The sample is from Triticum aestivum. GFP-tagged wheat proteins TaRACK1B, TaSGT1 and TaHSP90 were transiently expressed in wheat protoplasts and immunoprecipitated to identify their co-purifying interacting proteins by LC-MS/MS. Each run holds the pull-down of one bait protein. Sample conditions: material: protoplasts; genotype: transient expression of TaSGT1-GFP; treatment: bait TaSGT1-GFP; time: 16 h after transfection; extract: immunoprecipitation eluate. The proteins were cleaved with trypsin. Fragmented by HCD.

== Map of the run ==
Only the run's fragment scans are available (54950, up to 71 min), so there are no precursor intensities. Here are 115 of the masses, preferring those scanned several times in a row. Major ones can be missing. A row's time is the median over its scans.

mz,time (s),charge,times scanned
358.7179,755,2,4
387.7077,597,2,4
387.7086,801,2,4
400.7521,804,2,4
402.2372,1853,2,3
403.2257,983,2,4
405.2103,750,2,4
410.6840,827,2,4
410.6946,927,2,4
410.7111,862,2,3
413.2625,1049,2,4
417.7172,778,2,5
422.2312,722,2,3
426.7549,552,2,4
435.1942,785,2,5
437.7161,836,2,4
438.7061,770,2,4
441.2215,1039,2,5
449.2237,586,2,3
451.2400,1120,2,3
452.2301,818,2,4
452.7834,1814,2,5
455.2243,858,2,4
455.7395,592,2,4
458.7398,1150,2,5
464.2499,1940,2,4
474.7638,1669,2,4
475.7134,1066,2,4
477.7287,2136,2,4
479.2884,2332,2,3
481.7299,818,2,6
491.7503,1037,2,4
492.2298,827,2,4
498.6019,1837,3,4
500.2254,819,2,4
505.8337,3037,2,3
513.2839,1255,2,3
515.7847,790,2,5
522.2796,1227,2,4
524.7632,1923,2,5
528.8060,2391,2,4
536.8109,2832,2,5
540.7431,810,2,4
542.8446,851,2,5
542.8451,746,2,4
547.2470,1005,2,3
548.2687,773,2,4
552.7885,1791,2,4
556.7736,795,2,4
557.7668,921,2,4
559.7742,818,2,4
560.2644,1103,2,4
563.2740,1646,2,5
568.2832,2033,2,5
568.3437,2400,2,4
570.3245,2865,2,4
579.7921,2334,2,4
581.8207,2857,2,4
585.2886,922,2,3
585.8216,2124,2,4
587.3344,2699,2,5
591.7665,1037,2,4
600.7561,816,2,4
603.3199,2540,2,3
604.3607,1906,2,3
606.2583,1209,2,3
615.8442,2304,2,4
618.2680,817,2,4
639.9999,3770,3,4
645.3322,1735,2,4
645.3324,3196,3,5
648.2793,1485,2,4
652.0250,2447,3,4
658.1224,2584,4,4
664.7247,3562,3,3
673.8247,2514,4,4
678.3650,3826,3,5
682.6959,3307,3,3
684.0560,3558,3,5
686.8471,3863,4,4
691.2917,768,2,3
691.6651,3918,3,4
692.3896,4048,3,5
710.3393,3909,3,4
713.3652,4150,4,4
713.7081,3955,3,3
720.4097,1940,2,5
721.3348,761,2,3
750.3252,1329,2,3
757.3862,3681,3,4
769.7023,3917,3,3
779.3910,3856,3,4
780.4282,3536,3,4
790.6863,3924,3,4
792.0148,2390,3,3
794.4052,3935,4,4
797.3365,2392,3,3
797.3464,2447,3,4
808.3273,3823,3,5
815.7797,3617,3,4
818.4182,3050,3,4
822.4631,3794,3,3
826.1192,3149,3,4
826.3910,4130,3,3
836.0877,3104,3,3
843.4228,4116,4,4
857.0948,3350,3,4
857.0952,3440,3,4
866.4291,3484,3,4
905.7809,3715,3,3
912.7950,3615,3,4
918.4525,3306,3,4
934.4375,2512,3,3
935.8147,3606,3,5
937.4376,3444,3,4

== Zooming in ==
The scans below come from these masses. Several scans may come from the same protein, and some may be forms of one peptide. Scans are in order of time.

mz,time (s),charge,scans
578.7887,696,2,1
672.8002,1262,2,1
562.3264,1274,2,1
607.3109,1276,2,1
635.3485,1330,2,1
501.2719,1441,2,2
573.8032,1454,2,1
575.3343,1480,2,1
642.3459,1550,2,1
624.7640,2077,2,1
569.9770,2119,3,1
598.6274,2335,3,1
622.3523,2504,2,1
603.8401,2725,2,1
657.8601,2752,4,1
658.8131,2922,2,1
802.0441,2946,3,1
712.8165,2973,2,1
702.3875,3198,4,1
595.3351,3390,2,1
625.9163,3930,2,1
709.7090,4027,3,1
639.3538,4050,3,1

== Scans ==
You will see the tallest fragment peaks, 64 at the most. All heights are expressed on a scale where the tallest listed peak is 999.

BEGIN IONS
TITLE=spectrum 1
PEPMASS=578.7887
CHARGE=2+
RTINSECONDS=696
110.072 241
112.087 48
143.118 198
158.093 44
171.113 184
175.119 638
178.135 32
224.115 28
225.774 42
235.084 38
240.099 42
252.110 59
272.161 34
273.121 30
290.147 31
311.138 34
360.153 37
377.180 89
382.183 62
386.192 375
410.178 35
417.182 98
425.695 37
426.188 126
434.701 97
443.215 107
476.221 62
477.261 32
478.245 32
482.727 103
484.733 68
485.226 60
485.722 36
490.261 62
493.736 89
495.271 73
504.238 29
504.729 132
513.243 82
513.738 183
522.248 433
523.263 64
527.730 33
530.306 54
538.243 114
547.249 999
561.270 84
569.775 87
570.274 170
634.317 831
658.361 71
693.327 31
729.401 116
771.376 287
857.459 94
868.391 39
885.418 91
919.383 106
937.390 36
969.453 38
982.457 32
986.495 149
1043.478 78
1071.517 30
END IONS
ID: IGTNHGSLSDR
Confidence in the match: firm
Alternative assignments: none
Fragment annotation:
H immonium: 110.072
R-NH3 immonium: 112.087
a2: 143.118
y1-NH3: 158.093
b2: 171.113
y1: 175.119
int(NH-CO): 224.115
int(NH): 252.110
b3: 272.161
y2-NH3: 273.121
y2: 290.147
y3-NH3: 360.153
y3: 377.180
y7^2: 386.192
int(GTNH): 410.178
y8-NH3^2: 434.701
y8^2: 443.215
b10-H2O^2: 482.727
y9-H2O^2: 484.733
y9-NH3^2: 485.226
y4: 490.261
y9^2: 493.736
a5: 495.271
y10-H2O^2: 513.243
y10-NH3^2: 513.738
y10^2: 522.248
b5: 523.263
prec-NH3^2: 570.274
y6: 634.317
y7: 771.376
y8-NH3: 868.391
y8: 885.418
b10: 982.457
Probably co-isolated: AVEQAQQQVR, 2+, precursor 578.80. Ions: y4 530.306, y5 658.361, y6 729.401, y7 857.459

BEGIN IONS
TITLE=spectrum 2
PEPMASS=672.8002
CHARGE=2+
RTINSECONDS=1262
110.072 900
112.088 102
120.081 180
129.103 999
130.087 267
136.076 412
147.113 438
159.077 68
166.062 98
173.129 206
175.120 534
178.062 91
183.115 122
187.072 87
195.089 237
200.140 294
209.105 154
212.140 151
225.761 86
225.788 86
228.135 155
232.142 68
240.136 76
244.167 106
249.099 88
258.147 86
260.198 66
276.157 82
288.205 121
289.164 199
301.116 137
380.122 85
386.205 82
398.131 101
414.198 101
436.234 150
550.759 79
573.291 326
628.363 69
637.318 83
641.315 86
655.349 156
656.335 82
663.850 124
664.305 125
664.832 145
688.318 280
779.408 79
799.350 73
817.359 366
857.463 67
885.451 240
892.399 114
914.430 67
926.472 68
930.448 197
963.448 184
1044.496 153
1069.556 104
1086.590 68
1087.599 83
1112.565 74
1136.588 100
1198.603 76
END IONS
ID: GGGENLEDHFGGR
Confidence in the match: firm
Alternative assignments: none
Fragment annotation:
H immonium: 110.072
R-NH3 immonium: 112.088
F immonium: 120.081
y1: 175.120
y2: 232.142
y3: 289.164
b4: 301.116
b5-NH3: 398.131
int(GENL): 414.198
y4: 436.234
y5: 573.291
y6: 688.318
y7-H2O: 799.350
y7: 817.359
y8: 930.448
y9: 1044.496

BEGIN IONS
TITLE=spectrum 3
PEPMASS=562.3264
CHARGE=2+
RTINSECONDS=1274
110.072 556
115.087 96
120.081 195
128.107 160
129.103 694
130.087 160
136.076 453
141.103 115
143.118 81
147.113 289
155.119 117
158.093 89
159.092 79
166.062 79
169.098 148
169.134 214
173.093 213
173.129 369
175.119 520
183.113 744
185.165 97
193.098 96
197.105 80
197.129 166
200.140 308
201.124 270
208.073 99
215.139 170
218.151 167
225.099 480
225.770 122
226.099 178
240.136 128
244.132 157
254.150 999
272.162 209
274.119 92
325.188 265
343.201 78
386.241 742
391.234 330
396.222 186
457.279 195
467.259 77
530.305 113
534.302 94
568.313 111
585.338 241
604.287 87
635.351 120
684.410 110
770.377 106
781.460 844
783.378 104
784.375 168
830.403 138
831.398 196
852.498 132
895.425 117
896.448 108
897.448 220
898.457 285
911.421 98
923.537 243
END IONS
ID: VTAAPVQAPAAK
Confidence in the match: firm
Alternative assignments: none
Fragment annotation:
y1-H2O: 129.103
y1-NH3: 130.087
int(AP-CO): 141.103
y1: 147.113
int(AP): 169.098
int(PV-CO): 169.134
int(TA): 173.093
a2: 173.129
b2-H2O: 183.113
int(PV): 197.129
y2-H2O: 200.140
b2: 201.124
y2: 218.151
int(AAP): 240.136
int(TAA): 244.132
b3-H2O: 254.150
b3: 272.162
b4-H2O: 325.188
b4: 343.201
y4: 386.241
y8^2: 391.234
y5: 457.279
y6-NH3: 568.313
y6: 585.338
y7: 684.410
y8: 781.460
y9: 852.498
y10: 923.537

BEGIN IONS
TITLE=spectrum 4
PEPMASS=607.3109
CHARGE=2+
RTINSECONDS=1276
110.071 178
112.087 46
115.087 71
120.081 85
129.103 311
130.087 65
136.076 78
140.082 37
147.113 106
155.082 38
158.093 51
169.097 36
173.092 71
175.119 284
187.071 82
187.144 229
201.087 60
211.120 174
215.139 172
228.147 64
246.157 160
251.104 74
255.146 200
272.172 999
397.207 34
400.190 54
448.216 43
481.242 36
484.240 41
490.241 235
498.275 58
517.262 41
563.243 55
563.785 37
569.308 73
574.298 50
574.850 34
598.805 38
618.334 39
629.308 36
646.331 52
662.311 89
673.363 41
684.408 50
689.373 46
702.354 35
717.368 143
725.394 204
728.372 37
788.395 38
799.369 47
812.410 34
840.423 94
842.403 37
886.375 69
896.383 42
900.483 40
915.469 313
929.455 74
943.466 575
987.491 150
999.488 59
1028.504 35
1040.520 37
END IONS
ID: TLLSHVDSDAR
Confidence in the match: good
Alternative assignments: none
Fragment annotation:
H immonium: 110.071
R-NH3 immonium: 112.087
y1-NH3: 158.093
y1: 175.119
a2: 187.144
b2: 215.139
y2-H2O: 228.147
y2: 246.157
y7^2: 400.190
y4: 448.216
y5: 563.243
prec-NH3^2: 598.805
y6: 662.311
y7: 799.369
y9: 999.488

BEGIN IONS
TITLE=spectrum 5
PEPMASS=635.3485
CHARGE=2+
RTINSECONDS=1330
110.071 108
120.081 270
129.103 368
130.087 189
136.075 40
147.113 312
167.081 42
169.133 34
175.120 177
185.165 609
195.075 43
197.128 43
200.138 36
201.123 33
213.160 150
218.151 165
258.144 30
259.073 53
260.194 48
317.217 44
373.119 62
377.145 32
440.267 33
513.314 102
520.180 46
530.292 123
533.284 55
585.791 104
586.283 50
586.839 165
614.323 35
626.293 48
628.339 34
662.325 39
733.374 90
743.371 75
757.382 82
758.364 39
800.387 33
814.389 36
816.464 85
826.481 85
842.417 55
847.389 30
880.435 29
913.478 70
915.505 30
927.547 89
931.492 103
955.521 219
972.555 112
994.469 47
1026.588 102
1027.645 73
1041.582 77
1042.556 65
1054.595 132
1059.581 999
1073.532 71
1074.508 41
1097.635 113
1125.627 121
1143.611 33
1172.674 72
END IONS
ID: ITVRGDDGPLAR
Confidence in the match: good
Alternative assignments: none
Fragment annotation:
y1: 175.120
b2-H2O: 197.128
y5: 513.314
y6: 628.339
y7: 743.371
b7: 757.382
y8: 800.387

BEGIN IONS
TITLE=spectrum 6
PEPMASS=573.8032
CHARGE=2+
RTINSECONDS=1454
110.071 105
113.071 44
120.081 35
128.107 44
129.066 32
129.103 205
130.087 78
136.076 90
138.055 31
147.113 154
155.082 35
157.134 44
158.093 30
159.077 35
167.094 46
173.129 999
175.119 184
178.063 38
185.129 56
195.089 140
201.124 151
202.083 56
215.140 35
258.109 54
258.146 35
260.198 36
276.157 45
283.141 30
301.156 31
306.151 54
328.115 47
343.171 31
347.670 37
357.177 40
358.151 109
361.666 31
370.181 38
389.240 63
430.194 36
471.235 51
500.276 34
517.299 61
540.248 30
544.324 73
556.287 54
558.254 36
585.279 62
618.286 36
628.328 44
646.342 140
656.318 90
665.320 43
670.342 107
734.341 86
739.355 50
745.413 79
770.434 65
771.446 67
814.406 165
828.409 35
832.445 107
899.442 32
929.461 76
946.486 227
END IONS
ID: SINSVEQIEK
Confidence in the match: firm
Alternative assignments: none
Fragment annotation:
y1-H2O: 129.103
y1-NH3: 130.087
y1: 147.113
a2: 173.129
b2: 201.124
int(NS): 202.083
int(EQ): 258.109
y2-H2O: 258.146
y2: 276.157
int(VEQ): 357.177
y3: 389.240
int(NSVE): 430.194
y4-NH3: 500.276
y4: 517.299
y5-H2O: 628.328
y5: 646.342
y6: 745.413
y7: 832.445
y8-NH3: 929.461
y8: 946.486

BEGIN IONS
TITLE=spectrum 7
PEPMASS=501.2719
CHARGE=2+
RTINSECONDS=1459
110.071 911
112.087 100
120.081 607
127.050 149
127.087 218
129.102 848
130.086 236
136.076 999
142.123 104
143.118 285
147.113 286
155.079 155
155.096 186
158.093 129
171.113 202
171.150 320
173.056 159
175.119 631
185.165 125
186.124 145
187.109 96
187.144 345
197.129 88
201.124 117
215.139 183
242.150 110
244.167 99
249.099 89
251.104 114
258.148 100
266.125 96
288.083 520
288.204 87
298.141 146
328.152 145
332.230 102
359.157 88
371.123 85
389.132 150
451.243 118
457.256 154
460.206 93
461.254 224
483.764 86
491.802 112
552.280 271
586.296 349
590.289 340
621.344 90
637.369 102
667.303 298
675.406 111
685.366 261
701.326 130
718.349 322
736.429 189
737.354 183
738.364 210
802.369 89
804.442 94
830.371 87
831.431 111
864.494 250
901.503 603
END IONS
ID: GLLQEASQR
Confidence in the match: firm
Alternative assignments: none
Fragment annotation:
R-NH3 immonium: 112.087
a2: 143.118
y1-NH3: 158.093
b2: 171.113
y1: 175.119
y5: 590.289
y6-NH3: 701.326
y6: 718.349
y7: 831.431

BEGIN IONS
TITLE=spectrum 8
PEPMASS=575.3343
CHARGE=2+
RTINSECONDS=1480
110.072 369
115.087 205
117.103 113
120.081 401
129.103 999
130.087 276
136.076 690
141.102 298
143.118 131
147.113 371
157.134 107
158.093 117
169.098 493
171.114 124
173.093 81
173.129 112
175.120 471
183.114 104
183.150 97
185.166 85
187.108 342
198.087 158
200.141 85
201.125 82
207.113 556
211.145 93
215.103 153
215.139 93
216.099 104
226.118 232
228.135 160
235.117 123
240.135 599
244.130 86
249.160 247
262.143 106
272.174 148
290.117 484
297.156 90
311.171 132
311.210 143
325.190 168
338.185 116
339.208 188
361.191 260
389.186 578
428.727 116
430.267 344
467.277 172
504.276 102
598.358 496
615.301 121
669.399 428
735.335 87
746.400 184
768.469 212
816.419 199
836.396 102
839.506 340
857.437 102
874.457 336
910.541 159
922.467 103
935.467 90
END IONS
ID: AAPAAVAPAPSVK
Confidence in the match: firm
Alternative assignments: none
Fragment annotation:
a2: 115.087
y1-H2O: 129.103
y1-NH3: 130.087
y1: 147.113
b3: 240.135
b4: 311.171
y4: 430.267
y6: 598.358
y7: 669.399
y8: 768.469
y9: 839.506
y10: 910.541

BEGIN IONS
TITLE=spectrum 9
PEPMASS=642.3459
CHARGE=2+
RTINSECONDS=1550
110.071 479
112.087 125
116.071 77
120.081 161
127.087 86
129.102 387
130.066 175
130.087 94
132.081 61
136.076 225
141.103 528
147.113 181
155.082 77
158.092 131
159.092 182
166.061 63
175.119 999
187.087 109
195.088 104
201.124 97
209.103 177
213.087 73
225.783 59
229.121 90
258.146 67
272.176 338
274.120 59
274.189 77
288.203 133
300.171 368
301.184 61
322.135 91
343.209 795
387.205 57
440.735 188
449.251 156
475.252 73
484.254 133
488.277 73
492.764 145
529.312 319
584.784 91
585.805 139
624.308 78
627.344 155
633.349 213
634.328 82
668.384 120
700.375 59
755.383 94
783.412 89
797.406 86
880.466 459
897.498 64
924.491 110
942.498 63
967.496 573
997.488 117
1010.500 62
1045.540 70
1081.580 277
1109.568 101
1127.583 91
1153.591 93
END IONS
ID: LWSPDRPASVR
Confidence in the match: firm
Alternative assignments: none
Fragment annotation:
R-NH3 immonium: 112.087
y1-NH3: 158.092
W immonium: 159.092
y1: 175.119
int(PD): 213.087
int(ASV): 258.146
a2: 272.176
int(WS): 274.120
y2: 274.189
b2: 300.171
y6^2: 343.209
b3: 387.205
y8-NH3^2: 440.735
y8^2: 449.251
b4: 484.254
y9^2: 492.764
y5: 529.312
y10^2: 585.805
int(PDRPAS): 624.308
prec-H2O^2: 633.349
y6-NH3: 668.384
b6: 755.383
y7-NH3: 783.412
y8-NH3: 880.466
y8: 897.498
y9-NH3: 967.496
b9: 1010.500
a10: 1081.580
b10: 1109.568
y10-NH3: 1153.591

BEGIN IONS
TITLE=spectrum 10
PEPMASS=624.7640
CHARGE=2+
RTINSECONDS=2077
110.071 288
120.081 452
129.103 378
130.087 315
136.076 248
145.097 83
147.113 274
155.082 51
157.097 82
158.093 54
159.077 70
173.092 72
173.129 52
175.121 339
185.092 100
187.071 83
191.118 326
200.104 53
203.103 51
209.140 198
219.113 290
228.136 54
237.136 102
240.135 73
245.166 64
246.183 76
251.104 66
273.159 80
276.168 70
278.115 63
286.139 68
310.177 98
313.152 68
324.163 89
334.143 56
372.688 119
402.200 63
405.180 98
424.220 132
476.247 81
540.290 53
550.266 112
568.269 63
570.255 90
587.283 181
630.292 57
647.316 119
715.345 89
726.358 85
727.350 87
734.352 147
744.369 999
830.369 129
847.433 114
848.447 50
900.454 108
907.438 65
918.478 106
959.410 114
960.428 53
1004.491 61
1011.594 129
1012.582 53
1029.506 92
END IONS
ID: ASMEDFYETR
Confidence in the match: firm
Alternative assignments: none
Fragment annotation:
F immonium: 120.081
Y immonium: 136.076
y1-NH3: 158.093
b2: 159.077
y1: 175.121
y2: 276.168
y4-H2O: 550.266
y4: 568.269
y5: 715.345
y6: 830.369
y7: 959.410
Probably co-isolated: AFEGVPPPYDR, 2+, precursor 624.31. Ions: b2 219.113, b4 405.180, y5 647.316, y6 744.369, y9 1029.506

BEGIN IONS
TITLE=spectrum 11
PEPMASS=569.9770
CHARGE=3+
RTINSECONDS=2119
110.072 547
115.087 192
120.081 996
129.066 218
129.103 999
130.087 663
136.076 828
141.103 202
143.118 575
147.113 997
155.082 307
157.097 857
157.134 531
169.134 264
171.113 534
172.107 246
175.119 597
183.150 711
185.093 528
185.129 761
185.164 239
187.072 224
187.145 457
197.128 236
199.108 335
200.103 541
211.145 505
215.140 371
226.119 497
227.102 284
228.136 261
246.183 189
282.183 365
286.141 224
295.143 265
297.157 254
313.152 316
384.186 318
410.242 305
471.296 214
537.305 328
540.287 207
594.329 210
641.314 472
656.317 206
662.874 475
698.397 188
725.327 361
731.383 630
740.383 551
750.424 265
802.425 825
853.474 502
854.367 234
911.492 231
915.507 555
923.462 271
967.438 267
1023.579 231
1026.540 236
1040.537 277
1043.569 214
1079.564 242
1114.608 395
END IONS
ID: SPQAPLAQLAGHGYAVK
Confidence in the match: firm
Alternative assignments: none
Fragment annotation:
H immonium: 110.072
y1-H2O: 129.103
y1-NH3: 130.087
Y immonium: 136.076
y1: 147.113
a2: 157.097
b2: 185.093
y2: 246.183
int(APL): 282.183
b3-H2O: 295.143
int(PQA): 297.157
b3: 313.152
b4: 384.186
int(QAPL): 410.242
y5: 537.305
b6: 594.329
y13^2: 662.874
y14^2: 698.397
y7: 731.383
y8: 802.425
y9: 915.507
y10-NH3: 1026.540
y10: 1043.569
y11: 1114.608
Probably co-isolated: IAVQAGAAGIIVSNHGAR, 3+, precursor 568.99. Ions: y1 175.119, b2 185.129, y6 641.314, y7 740.383, y8 853.474, y10 1023.579

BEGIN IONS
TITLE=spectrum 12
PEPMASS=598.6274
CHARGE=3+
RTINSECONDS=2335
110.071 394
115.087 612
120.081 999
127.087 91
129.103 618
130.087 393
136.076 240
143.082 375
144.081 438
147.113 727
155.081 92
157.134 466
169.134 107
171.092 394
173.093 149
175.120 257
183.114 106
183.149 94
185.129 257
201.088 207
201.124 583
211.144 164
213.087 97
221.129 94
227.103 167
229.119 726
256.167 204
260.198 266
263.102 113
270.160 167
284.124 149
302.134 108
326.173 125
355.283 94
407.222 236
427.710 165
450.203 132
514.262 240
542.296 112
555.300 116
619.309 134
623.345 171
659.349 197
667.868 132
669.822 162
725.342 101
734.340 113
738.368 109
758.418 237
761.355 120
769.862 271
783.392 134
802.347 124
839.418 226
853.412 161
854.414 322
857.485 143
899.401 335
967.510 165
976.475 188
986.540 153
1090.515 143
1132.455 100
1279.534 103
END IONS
ID: AAIAETFNHTDSEFLK
Confidence in the match: firm
Alternative assignments: none
Fragment annotation:
H immonium: 110.071
a2: 115.087
F immonium: 120.081
y1-H2O: 129.103
y1-NH3: 130.087
b2: 143.082
y1: 147.113
b3: 256.167
y2: 260.198
int(AET-H2O): 284.124
int(AET): 302.134
y5: 623.345
y11^2: 669.822
y12-H2O^2: 725.342
y12^2: 734.340
y6: 738.368
y13-NH3^2: 761.355
y13^2: 769.862
y7: 839.418
y15-NH3^2: 853.412
y8: 976.475
y9: 1090.515

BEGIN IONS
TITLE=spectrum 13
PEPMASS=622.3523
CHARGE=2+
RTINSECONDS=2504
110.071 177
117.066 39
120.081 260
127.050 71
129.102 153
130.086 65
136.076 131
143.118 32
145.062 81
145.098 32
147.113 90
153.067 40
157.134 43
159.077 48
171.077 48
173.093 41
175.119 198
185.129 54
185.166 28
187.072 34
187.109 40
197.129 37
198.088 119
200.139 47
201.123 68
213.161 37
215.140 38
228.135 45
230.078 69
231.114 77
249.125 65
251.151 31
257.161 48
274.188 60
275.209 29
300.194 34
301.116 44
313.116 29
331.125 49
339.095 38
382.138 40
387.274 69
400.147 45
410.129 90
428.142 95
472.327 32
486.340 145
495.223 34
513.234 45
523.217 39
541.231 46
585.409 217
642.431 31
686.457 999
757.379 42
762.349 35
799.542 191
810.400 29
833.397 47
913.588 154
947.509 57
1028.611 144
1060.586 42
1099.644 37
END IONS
ID: GSADNITVVIVR
Confidence in the match: fair
Alternative assignments: GSADNITIVVVR - speculative
Fragment annotation for the leading candidate:
a2: 117.066
b2-H2O: 127.050
b2: 145.062
int(SA): 159.077
y1: 175.119
int(VI-CO): 185.166
int(AD): 187.072
int(IT-H2O): 197.129
b3-H2O: 198.088
int(NI-CO): 200.139
int(TV): 201.123
int(VI): 213.161
int(IT): 215.140
int(NI): 228.135
int(DN): 230.078
y2-NH3: 257.161
y2: 274.188
int(TVV): 300.194
int(ADN): 301.116
b4-H2O: 313.116
b4: 331.125
y3: 387.274
b5-NH3: 428.142
y4: 486.340
b6-NH3: 541.231
y5: 585.409
y6: 686.457
y7: 799.542
y8: 913.588
y9: 1028.611
y10: 1099.644

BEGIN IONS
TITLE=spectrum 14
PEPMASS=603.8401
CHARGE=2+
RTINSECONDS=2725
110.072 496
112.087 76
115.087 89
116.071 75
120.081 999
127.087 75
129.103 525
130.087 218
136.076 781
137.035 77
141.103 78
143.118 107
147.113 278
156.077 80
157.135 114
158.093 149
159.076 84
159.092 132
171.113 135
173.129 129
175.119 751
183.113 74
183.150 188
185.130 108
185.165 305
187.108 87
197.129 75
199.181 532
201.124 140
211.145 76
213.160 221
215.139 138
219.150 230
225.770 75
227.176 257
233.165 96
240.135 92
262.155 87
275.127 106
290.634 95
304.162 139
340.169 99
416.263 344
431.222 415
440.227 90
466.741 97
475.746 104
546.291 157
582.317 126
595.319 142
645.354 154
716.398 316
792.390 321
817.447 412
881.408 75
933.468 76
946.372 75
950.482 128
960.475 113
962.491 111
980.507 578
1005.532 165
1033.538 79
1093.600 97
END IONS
ID: LLYTAVLEER
Confidence in the match: firm
Alternative assignments: none
Fragment annotation:
R-NH3 immonium: 112.087
Y immonium: 136.076
y1-NH3: 158.093
y1: 175.119
a2: 199.181
b2: 227.176
y2: 304.162
y4: 546.291
y5: 645.354
y6: 716.398
y7: 817.447
y8-H2O: 962.491
y8: 980.507
y9: 1093.600

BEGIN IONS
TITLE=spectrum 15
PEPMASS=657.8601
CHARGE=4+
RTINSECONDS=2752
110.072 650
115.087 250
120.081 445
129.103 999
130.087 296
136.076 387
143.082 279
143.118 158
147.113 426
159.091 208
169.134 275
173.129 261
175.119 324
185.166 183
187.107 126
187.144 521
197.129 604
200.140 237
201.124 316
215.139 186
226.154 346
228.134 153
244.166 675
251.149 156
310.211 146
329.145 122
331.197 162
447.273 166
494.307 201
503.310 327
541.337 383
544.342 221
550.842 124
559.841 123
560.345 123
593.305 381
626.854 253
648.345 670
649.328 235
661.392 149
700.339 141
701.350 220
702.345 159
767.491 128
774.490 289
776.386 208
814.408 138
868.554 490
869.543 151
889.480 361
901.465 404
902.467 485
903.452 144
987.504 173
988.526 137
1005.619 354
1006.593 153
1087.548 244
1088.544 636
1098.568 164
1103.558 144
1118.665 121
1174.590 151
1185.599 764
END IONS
ID: no reliable match

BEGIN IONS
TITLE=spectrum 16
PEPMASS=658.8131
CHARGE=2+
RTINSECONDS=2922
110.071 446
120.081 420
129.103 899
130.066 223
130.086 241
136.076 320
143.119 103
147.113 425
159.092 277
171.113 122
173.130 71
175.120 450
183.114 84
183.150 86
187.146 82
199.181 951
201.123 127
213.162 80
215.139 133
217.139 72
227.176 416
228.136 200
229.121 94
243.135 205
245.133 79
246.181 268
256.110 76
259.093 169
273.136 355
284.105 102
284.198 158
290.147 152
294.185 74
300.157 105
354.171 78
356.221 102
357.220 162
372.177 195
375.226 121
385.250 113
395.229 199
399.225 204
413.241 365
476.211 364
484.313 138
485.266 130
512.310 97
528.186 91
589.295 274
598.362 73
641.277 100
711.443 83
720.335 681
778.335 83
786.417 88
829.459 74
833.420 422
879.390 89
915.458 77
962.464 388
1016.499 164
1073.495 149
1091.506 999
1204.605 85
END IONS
ID: NWTEDYITFK
Confidence in the match: firm
Alternative assignments: none
Fragment annotation:
F immonium: 120.081
y1-H2O: 129.103
y1-NH3: 130.086
Y immonium: 136.076
y1: 147.113
W immonium: 159.092
a2: 273.136
b2-NH3: 284.105
y2: 294.185
y3: 395.229
y6: 786.417
y7: 915.458
y8: 1016.499
Probably co-isolated: LIEEIMIGEDR, 2+, precursor 659.34. Ions: y1 175.120, b2 227.176, y2 290.147, b3 356.221, y4 476.211, b4 485.266, y5 589.295, y7 833.420, y8 962.464, y9 1091.506, y10 1204.605

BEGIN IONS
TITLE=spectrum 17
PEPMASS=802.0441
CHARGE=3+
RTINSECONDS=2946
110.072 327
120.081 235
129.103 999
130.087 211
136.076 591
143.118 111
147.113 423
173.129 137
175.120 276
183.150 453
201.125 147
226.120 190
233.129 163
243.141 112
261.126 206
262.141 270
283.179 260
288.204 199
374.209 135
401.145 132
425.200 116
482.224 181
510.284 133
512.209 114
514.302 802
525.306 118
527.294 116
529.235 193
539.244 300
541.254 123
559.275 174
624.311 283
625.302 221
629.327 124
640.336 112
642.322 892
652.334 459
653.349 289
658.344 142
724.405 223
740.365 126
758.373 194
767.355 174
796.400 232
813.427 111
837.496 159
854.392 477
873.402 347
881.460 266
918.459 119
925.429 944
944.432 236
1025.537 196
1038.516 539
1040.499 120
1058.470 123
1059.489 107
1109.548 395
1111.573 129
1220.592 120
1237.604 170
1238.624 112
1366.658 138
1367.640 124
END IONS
ID: VTGTAEVPYLADENADEDPELR
Confidence in the match: firm
Alternative assignments: none
Fragment annotation:
Y immonium: 136.076
a2: 173.129
y1: 175.120
b2: 201.125
y2: 288.204
int(PYL): 374.209
y4: 514.302
b6: 559.275
y5: 629.327
b7-H2O: 640.336
b7: 658.344
y6-H2O: 740.365
y6: 758.373
y7: 873.402
b9: 918.459
y8: 944.432
y9: 1058.470

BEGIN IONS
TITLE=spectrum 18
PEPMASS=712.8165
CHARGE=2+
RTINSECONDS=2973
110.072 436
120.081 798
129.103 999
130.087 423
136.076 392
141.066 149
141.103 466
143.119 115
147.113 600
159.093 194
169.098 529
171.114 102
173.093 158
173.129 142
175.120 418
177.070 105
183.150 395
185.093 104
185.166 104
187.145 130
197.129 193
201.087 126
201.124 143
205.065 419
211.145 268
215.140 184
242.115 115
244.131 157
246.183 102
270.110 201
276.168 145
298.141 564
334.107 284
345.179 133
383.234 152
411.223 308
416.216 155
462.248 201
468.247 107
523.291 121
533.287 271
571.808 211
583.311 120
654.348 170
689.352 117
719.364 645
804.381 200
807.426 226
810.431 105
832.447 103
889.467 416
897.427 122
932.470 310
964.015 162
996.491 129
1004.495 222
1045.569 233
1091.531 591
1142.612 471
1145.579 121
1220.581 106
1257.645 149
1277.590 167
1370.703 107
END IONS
ID: M[Oxidation]GESDGIWAWTR
Confidence in the match: firm
Alternative assignments: none
Fragment annotation:
b2-CH4SO: 141.066
W immonium: 159.093
y1: 175.120
a2: 177.070
b2: 205.065
b3-CH4SO: 270.110
y2: 276.168
b3: 334.107
y3: 462.248
y4: 533.287
y5: 719.364
y6: 832.447
y7: 889.467
y8: 1004.495
y9: 1091.531
y10: 1220.581
y11: 1277.590

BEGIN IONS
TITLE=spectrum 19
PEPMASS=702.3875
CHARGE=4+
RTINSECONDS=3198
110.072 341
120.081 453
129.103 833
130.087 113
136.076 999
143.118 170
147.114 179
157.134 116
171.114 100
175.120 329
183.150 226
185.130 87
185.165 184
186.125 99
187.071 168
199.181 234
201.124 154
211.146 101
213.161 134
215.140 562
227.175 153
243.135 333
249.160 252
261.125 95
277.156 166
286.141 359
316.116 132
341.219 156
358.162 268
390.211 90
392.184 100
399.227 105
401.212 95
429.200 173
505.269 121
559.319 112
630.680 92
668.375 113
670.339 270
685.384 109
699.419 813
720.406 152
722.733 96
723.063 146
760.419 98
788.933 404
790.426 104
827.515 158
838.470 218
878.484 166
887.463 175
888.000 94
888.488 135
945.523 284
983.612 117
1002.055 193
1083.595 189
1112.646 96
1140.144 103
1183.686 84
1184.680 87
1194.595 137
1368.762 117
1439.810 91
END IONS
ID: LEDAVLYIDVVHANAAEGVKPLVGSAR
Confidence in the match: good
Alternative assignments: none
Fragment annotation:
H immonium: 110.072
Y immonium: 136.076
int(AV-CO): 143.118
int(AV): 171.114
y1: 175.120
int(PL-CO): 183.150
int(VL-CO): 185.165
int(DA): 187.071
int(PL): 211.146
int(VL): 213.161
a2: 215.140
b2: 243.135
int(LY-CO): 249.160
int(LY): 277.156
int(DAV): 286.141
int(EDA): 316.116
b3: 358.162
y4: 390.211
int(YID): 392.184
int(DAVL): 399.227
b4: 429.200
int(LYID): 505.269
y17^3: 559.319
y19^3: 630.680
y20^3: 668.375
y7: 699.419
y15^2: 720.406
y21^3: 722.733
y21^3 M+1: 723.063
y22^3: 760.419
y16^2: 788.933
y8: 827.515
y17^2: 838.470
y18^2: 888.000
y19^2: 945.523
y10: 983.612
y20^2: 1002.055
y21^2: 1083.595
y11: 1112.646
y22^2: 1140.144
y12: 1183.686
y12 M+1: 1184.680
y14: 1368.762
y15: 1439.810

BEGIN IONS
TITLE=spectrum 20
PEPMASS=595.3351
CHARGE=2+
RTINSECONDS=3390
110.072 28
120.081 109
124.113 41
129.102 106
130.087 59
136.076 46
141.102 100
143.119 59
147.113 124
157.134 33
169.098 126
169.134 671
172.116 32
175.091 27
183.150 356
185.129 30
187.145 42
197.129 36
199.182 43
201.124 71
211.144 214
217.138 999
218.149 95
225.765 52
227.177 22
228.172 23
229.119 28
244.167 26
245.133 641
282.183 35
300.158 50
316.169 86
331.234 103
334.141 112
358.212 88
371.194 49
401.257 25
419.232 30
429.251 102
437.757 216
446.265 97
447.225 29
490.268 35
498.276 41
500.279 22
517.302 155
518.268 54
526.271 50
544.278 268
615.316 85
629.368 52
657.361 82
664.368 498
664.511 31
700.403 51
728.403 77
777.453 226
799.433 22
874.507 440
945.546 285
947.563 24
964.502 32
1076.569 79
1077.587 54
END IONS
ID: IMAPIFADLAK
Confidence in the match: firm
Alternative assignments: none
Fragment annotation:
F immonium: 120.081
y1-H2O: 129.102
y1-NH3: 130.087
int(AP-CO): 141.102
y1: 147.113
int(LA-CO): 157.134
int(AP): 169.098
int(PI-CO): 183.150
int(LA): 185.129
y2-NH3: 201.124
int(PI): 211.144
a2: 217.138
y2: 218.149
int(DL): 229.119
b2: 245.133
int(API): 282.183
int(ADL): 300.158
b3: 316.169
y3: 331.234
int(FAD): 334.141
int(PIF): 358.212
int(ADLA): 371.194
int(APIF): 429.251
y8^2: 437.757
y4: 446.265
int(IFAD): 447.225
y5-NH3: 500.279
y5: 517.302
int(PIFAD): 544.278
int(PIFADL): 657.361
y6: 664.368
y7: 777.453
y8: 874.507
y9: 945.546
y10: 1076.569

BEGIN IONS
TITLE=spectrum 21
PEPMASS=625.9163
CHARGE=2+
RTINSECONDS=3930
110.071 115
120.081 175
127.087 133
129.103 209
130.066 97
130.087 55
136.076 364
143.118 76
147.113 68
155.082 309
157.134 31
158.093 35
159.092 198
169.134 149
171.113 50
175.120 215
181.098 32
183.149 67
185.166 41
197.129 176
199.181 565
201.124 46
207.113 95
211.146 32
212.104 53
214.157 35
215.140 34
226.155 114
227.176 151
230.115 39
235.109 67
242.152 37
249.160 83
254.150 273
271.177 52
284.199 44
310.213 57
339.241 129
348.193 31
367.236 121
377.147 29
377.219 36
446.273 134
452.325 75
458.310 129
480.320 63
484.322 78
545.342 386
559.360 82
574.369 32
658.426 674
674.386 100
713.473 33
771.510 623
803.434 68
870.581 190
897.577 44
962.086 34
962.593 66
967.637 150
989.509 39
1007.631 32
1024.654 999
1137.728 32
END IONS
ID: LIGPVILSGILR
Confidence in the match: firm
Alternative assignments: none
Fragment annotation:
int(GP-CO): 127.087
int(IG-CO): 143.118
int(GP): 155.082
y1-NH3: 158.093
int(PV-CO): 169.134
int(IG): 171.113
y1: 175.120
int(PV): 197.129
a2: 199.181
int(LS): 201.124
b2: 227.176
int(GPV): 254.150
y2-NH3: 271.177
b3: 284.199
int(PVI): 310.213
int(IGPV): 367.236
a5: 452.325
y4: 458.310
b5: 480.320
y9^2: 484.322
y5: 545.342
y6: 658.426
y7: 771.510
y8: 870.581
y9: 967.637
y10-NH3: 1007.631
y10: 1024.654
y11: 1137.728

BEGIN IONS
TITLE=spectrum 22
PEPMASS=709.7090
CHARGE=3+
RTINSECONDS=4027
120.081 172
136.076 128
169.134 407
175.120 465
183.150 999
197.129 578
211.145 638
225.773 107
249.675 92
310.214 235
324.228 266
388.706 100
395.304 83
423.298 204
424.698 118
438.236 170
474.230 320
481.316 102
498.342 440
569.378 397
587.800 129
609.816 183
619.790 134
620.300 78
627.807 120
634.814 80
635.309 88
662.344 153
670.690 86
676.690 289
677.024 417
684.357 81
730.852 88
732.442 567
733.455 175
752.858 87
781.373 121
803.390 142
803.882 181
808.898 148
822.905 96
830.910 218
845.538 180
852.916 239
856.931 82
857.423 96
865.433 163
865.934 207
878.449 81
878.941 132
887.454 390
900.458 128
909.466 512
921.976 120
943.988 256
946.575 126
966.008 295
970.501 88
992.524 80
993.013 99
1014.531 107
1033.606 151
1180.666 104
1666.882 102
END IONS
ID: VPIIVTGNDFSTLYAPLIR with a potassium ion in place of a proton (+37.956 Da) (unlocalised)
Confidence in the match: good
Alternative assignments: none
Fragment annotation:
F immonium: 120.081
Y immonium: 136.076
a2: 169.134
y1: 175.120
int(PI-CO): 183.150
b2: 197.129
int(PI): 211.145
y4^2: 249.675
b3: 310.214
int(PII): 324.228
a4: 395.304
b4: 423.298
y4-NH3: 481.316
y4: 498.342
y5: 569.378
y18^3: 676.690
y18^3 M+1: 677.024
y6: 732.442
y13^2: 752.858
y14^2: 803.390
y15^2: 852.916
y16-H2O^2: 900.458
y16^2: 909.466
y8: 946.575
y17^2: 966.008
y18^2: 1014.531
y9: 1033.606
y10: 1180.666

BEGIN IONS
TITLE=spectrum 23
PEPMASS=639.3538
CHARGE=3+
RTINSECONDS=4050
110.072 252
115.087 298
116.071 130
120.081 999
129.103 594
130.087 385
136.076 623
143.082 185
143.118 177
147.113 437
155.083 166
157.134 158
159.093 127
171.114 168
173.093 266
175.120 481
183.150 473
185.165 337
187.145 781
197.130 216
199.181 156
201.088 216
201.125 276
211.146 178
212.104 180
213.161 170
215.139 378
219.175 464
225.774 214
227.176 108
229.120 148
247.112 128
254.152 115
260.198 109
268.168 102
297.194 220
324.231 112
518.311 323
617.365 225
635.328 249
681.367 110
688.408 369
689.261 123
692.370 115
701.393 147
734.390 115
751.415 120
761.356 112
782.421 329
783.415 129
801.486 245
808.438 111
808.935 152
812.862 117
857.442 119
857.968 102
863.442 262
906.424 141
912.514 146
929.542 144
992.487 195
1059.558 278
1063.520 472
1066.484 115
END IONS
ID: GGP[Oxidation]LSFADLIQIAASQALK
Confidence in the match: speculative
Alternative assignments: none
Fragment annotation:
F immonium: 120.081
y1-H2O: 129.103
y1-NH3: 130.087
y1: 147.113
y2: 260.198
y6: 617.365
y7: 688.408
b8: 761.356
y8: 801.486
y9-NH3: 912.514
y9: 929.542

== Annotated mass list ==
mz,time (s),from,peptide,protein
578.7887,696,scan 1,IGTNHGSLSDR,-
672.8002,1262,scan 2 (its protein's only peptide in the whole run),GGGENLEDHFGGR,BSD2 cysteine rich domain-containing protein (A0A9R1MLN0) (rests on one peptide)
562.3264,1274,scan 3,VTAAPVQAPAAK,Activator of Hsp90 ATPase AHSA1-like N-terminal domain-containing protein (A0A3B6TR94)
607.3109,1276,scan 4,TLLSHVDSDAR,Ecm29 proteasome adaptor and scaffold (A0A9R1H3D3)
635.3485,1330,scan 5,ITVRGDDGPLAR,Activator of Hsp90 ATPase AHSA1-like N-terminal domain-containing protein (A0A3B6TR94)
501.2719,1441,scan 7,GLLQEASQR,protein-serine/threonine phosphatase (A0A9R1I6T2)
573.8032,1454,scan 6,SINSVEQIEK,Serine/threonine-protein phosphatase (A0A9R1IUP8)
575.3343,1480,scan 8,AAPAAVAPAPSVK,Activator of Hsp90 ATPase AHSA1-like N-terminal domain-containing protein (A0A3B6TR94)
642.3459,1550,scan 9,LWSPDRPASVR,Peroxin-7 (W5CWX6)
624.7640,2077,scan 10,ASMEDFYETR,protein-serine/threonine phosphatase (A0A9R1I6T2)
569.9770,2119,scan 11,SPQAPLAQLAGHGYAVK,Peroxin-7 (W5CWX6)
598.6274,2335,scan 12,AAIAETFNHTDSEFLK,protein-serine/threonine phosphatase (A0A9R1I6T2)
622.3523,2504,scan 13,GSADNITVVIVR (uncertain),"protein-serine/threonine phosphatase (A0A9R1I6T2), if the peptide is right"
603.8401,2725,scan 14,LLYTAVLEER,Ecm29 proteasome adaptor and scaffold (A0A9R1H3D3)
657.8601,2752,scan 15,unknown,-
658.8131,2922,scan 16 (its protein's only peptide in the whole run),NWTEDYITFK,Protein kinase domain-containing protein (A0A3B6SPU7) (rests on one peptide)
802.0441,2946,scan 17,VTGTAEVPYLADENADEDPELR,Activator of Hsp90 ATPase AHSA1-like N-terminal domain-containing protein (A0A3B6TR94)
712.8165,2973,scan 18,M[Oxidation]GESDGIWAWTR,Serine/threonine-protein phosphatase (A0A9R1IUP8)
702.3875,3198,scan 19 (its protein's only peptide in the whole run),LEDAVLYIDVVHANAAEGVKPLVGSAR,C2 domain-containing protein (A0A9R1GG24) (rests on one peptide)
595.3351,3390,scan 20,IMAPIFADLAK,Thioredoxin H-type (O64394)
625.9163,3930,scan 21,LIGPVILSGILR,Ecm29 proteasome adaptor and scaffold (A0A9R1H3D3)
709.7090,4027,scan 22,"VPIIVTGNDFSTLYAPLIR and a potassium ion in place of a proton (+37.956 Da), position not fixed by the fragments",-
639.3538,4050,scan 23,GGP[Oxidation]LSFADLIQIAASQALK (only a guess),"Plant heme peroxidase family profile domain-containing protein (A0A9R1EIE1), if the peptide is right"

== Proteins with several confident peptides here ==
- Scans 3, 5, 8 and 17: 4 peptides of Activator of Hsp90 ATPase AHSA1-like N-terminal domain-containing protein (LOC123164925, A0A3B6TR94). These scans cover residues 104-137 and 181-205 of its 354 residues.
- Scans 4, 14 and 21: 3 peptides of Ecm29 proteasome adaptor and scaffold (CFC21_065146, A0A9R1H3D3). These scans cover residues 366-377, 650-660 and 1366-1375 of its 1822 residues.
- Scans 6 and 18: 2 peptides of Serine/threonine-protein phosphatase (CFC21_010571, A0A9R1IUP8). These scans cover residues 679-690 and 718-727 of its 964 residues.
- Scans 7, 10 and 12: 3 peptides of protein-serine/threonine phosphatase (CFC21_082592, A0A9R1I6T2). These scans cover residues 83-92, 139-154 and 297-305 of its 348 residues. Scan 13 may belong here too.
- Scans 9 and 11: 2 peptides of Peroxin-7 (TRAES_3BF044200240CFD_c1, W5CWX6). These scans cover residues 136-146 and 227-243 of its 320 residues.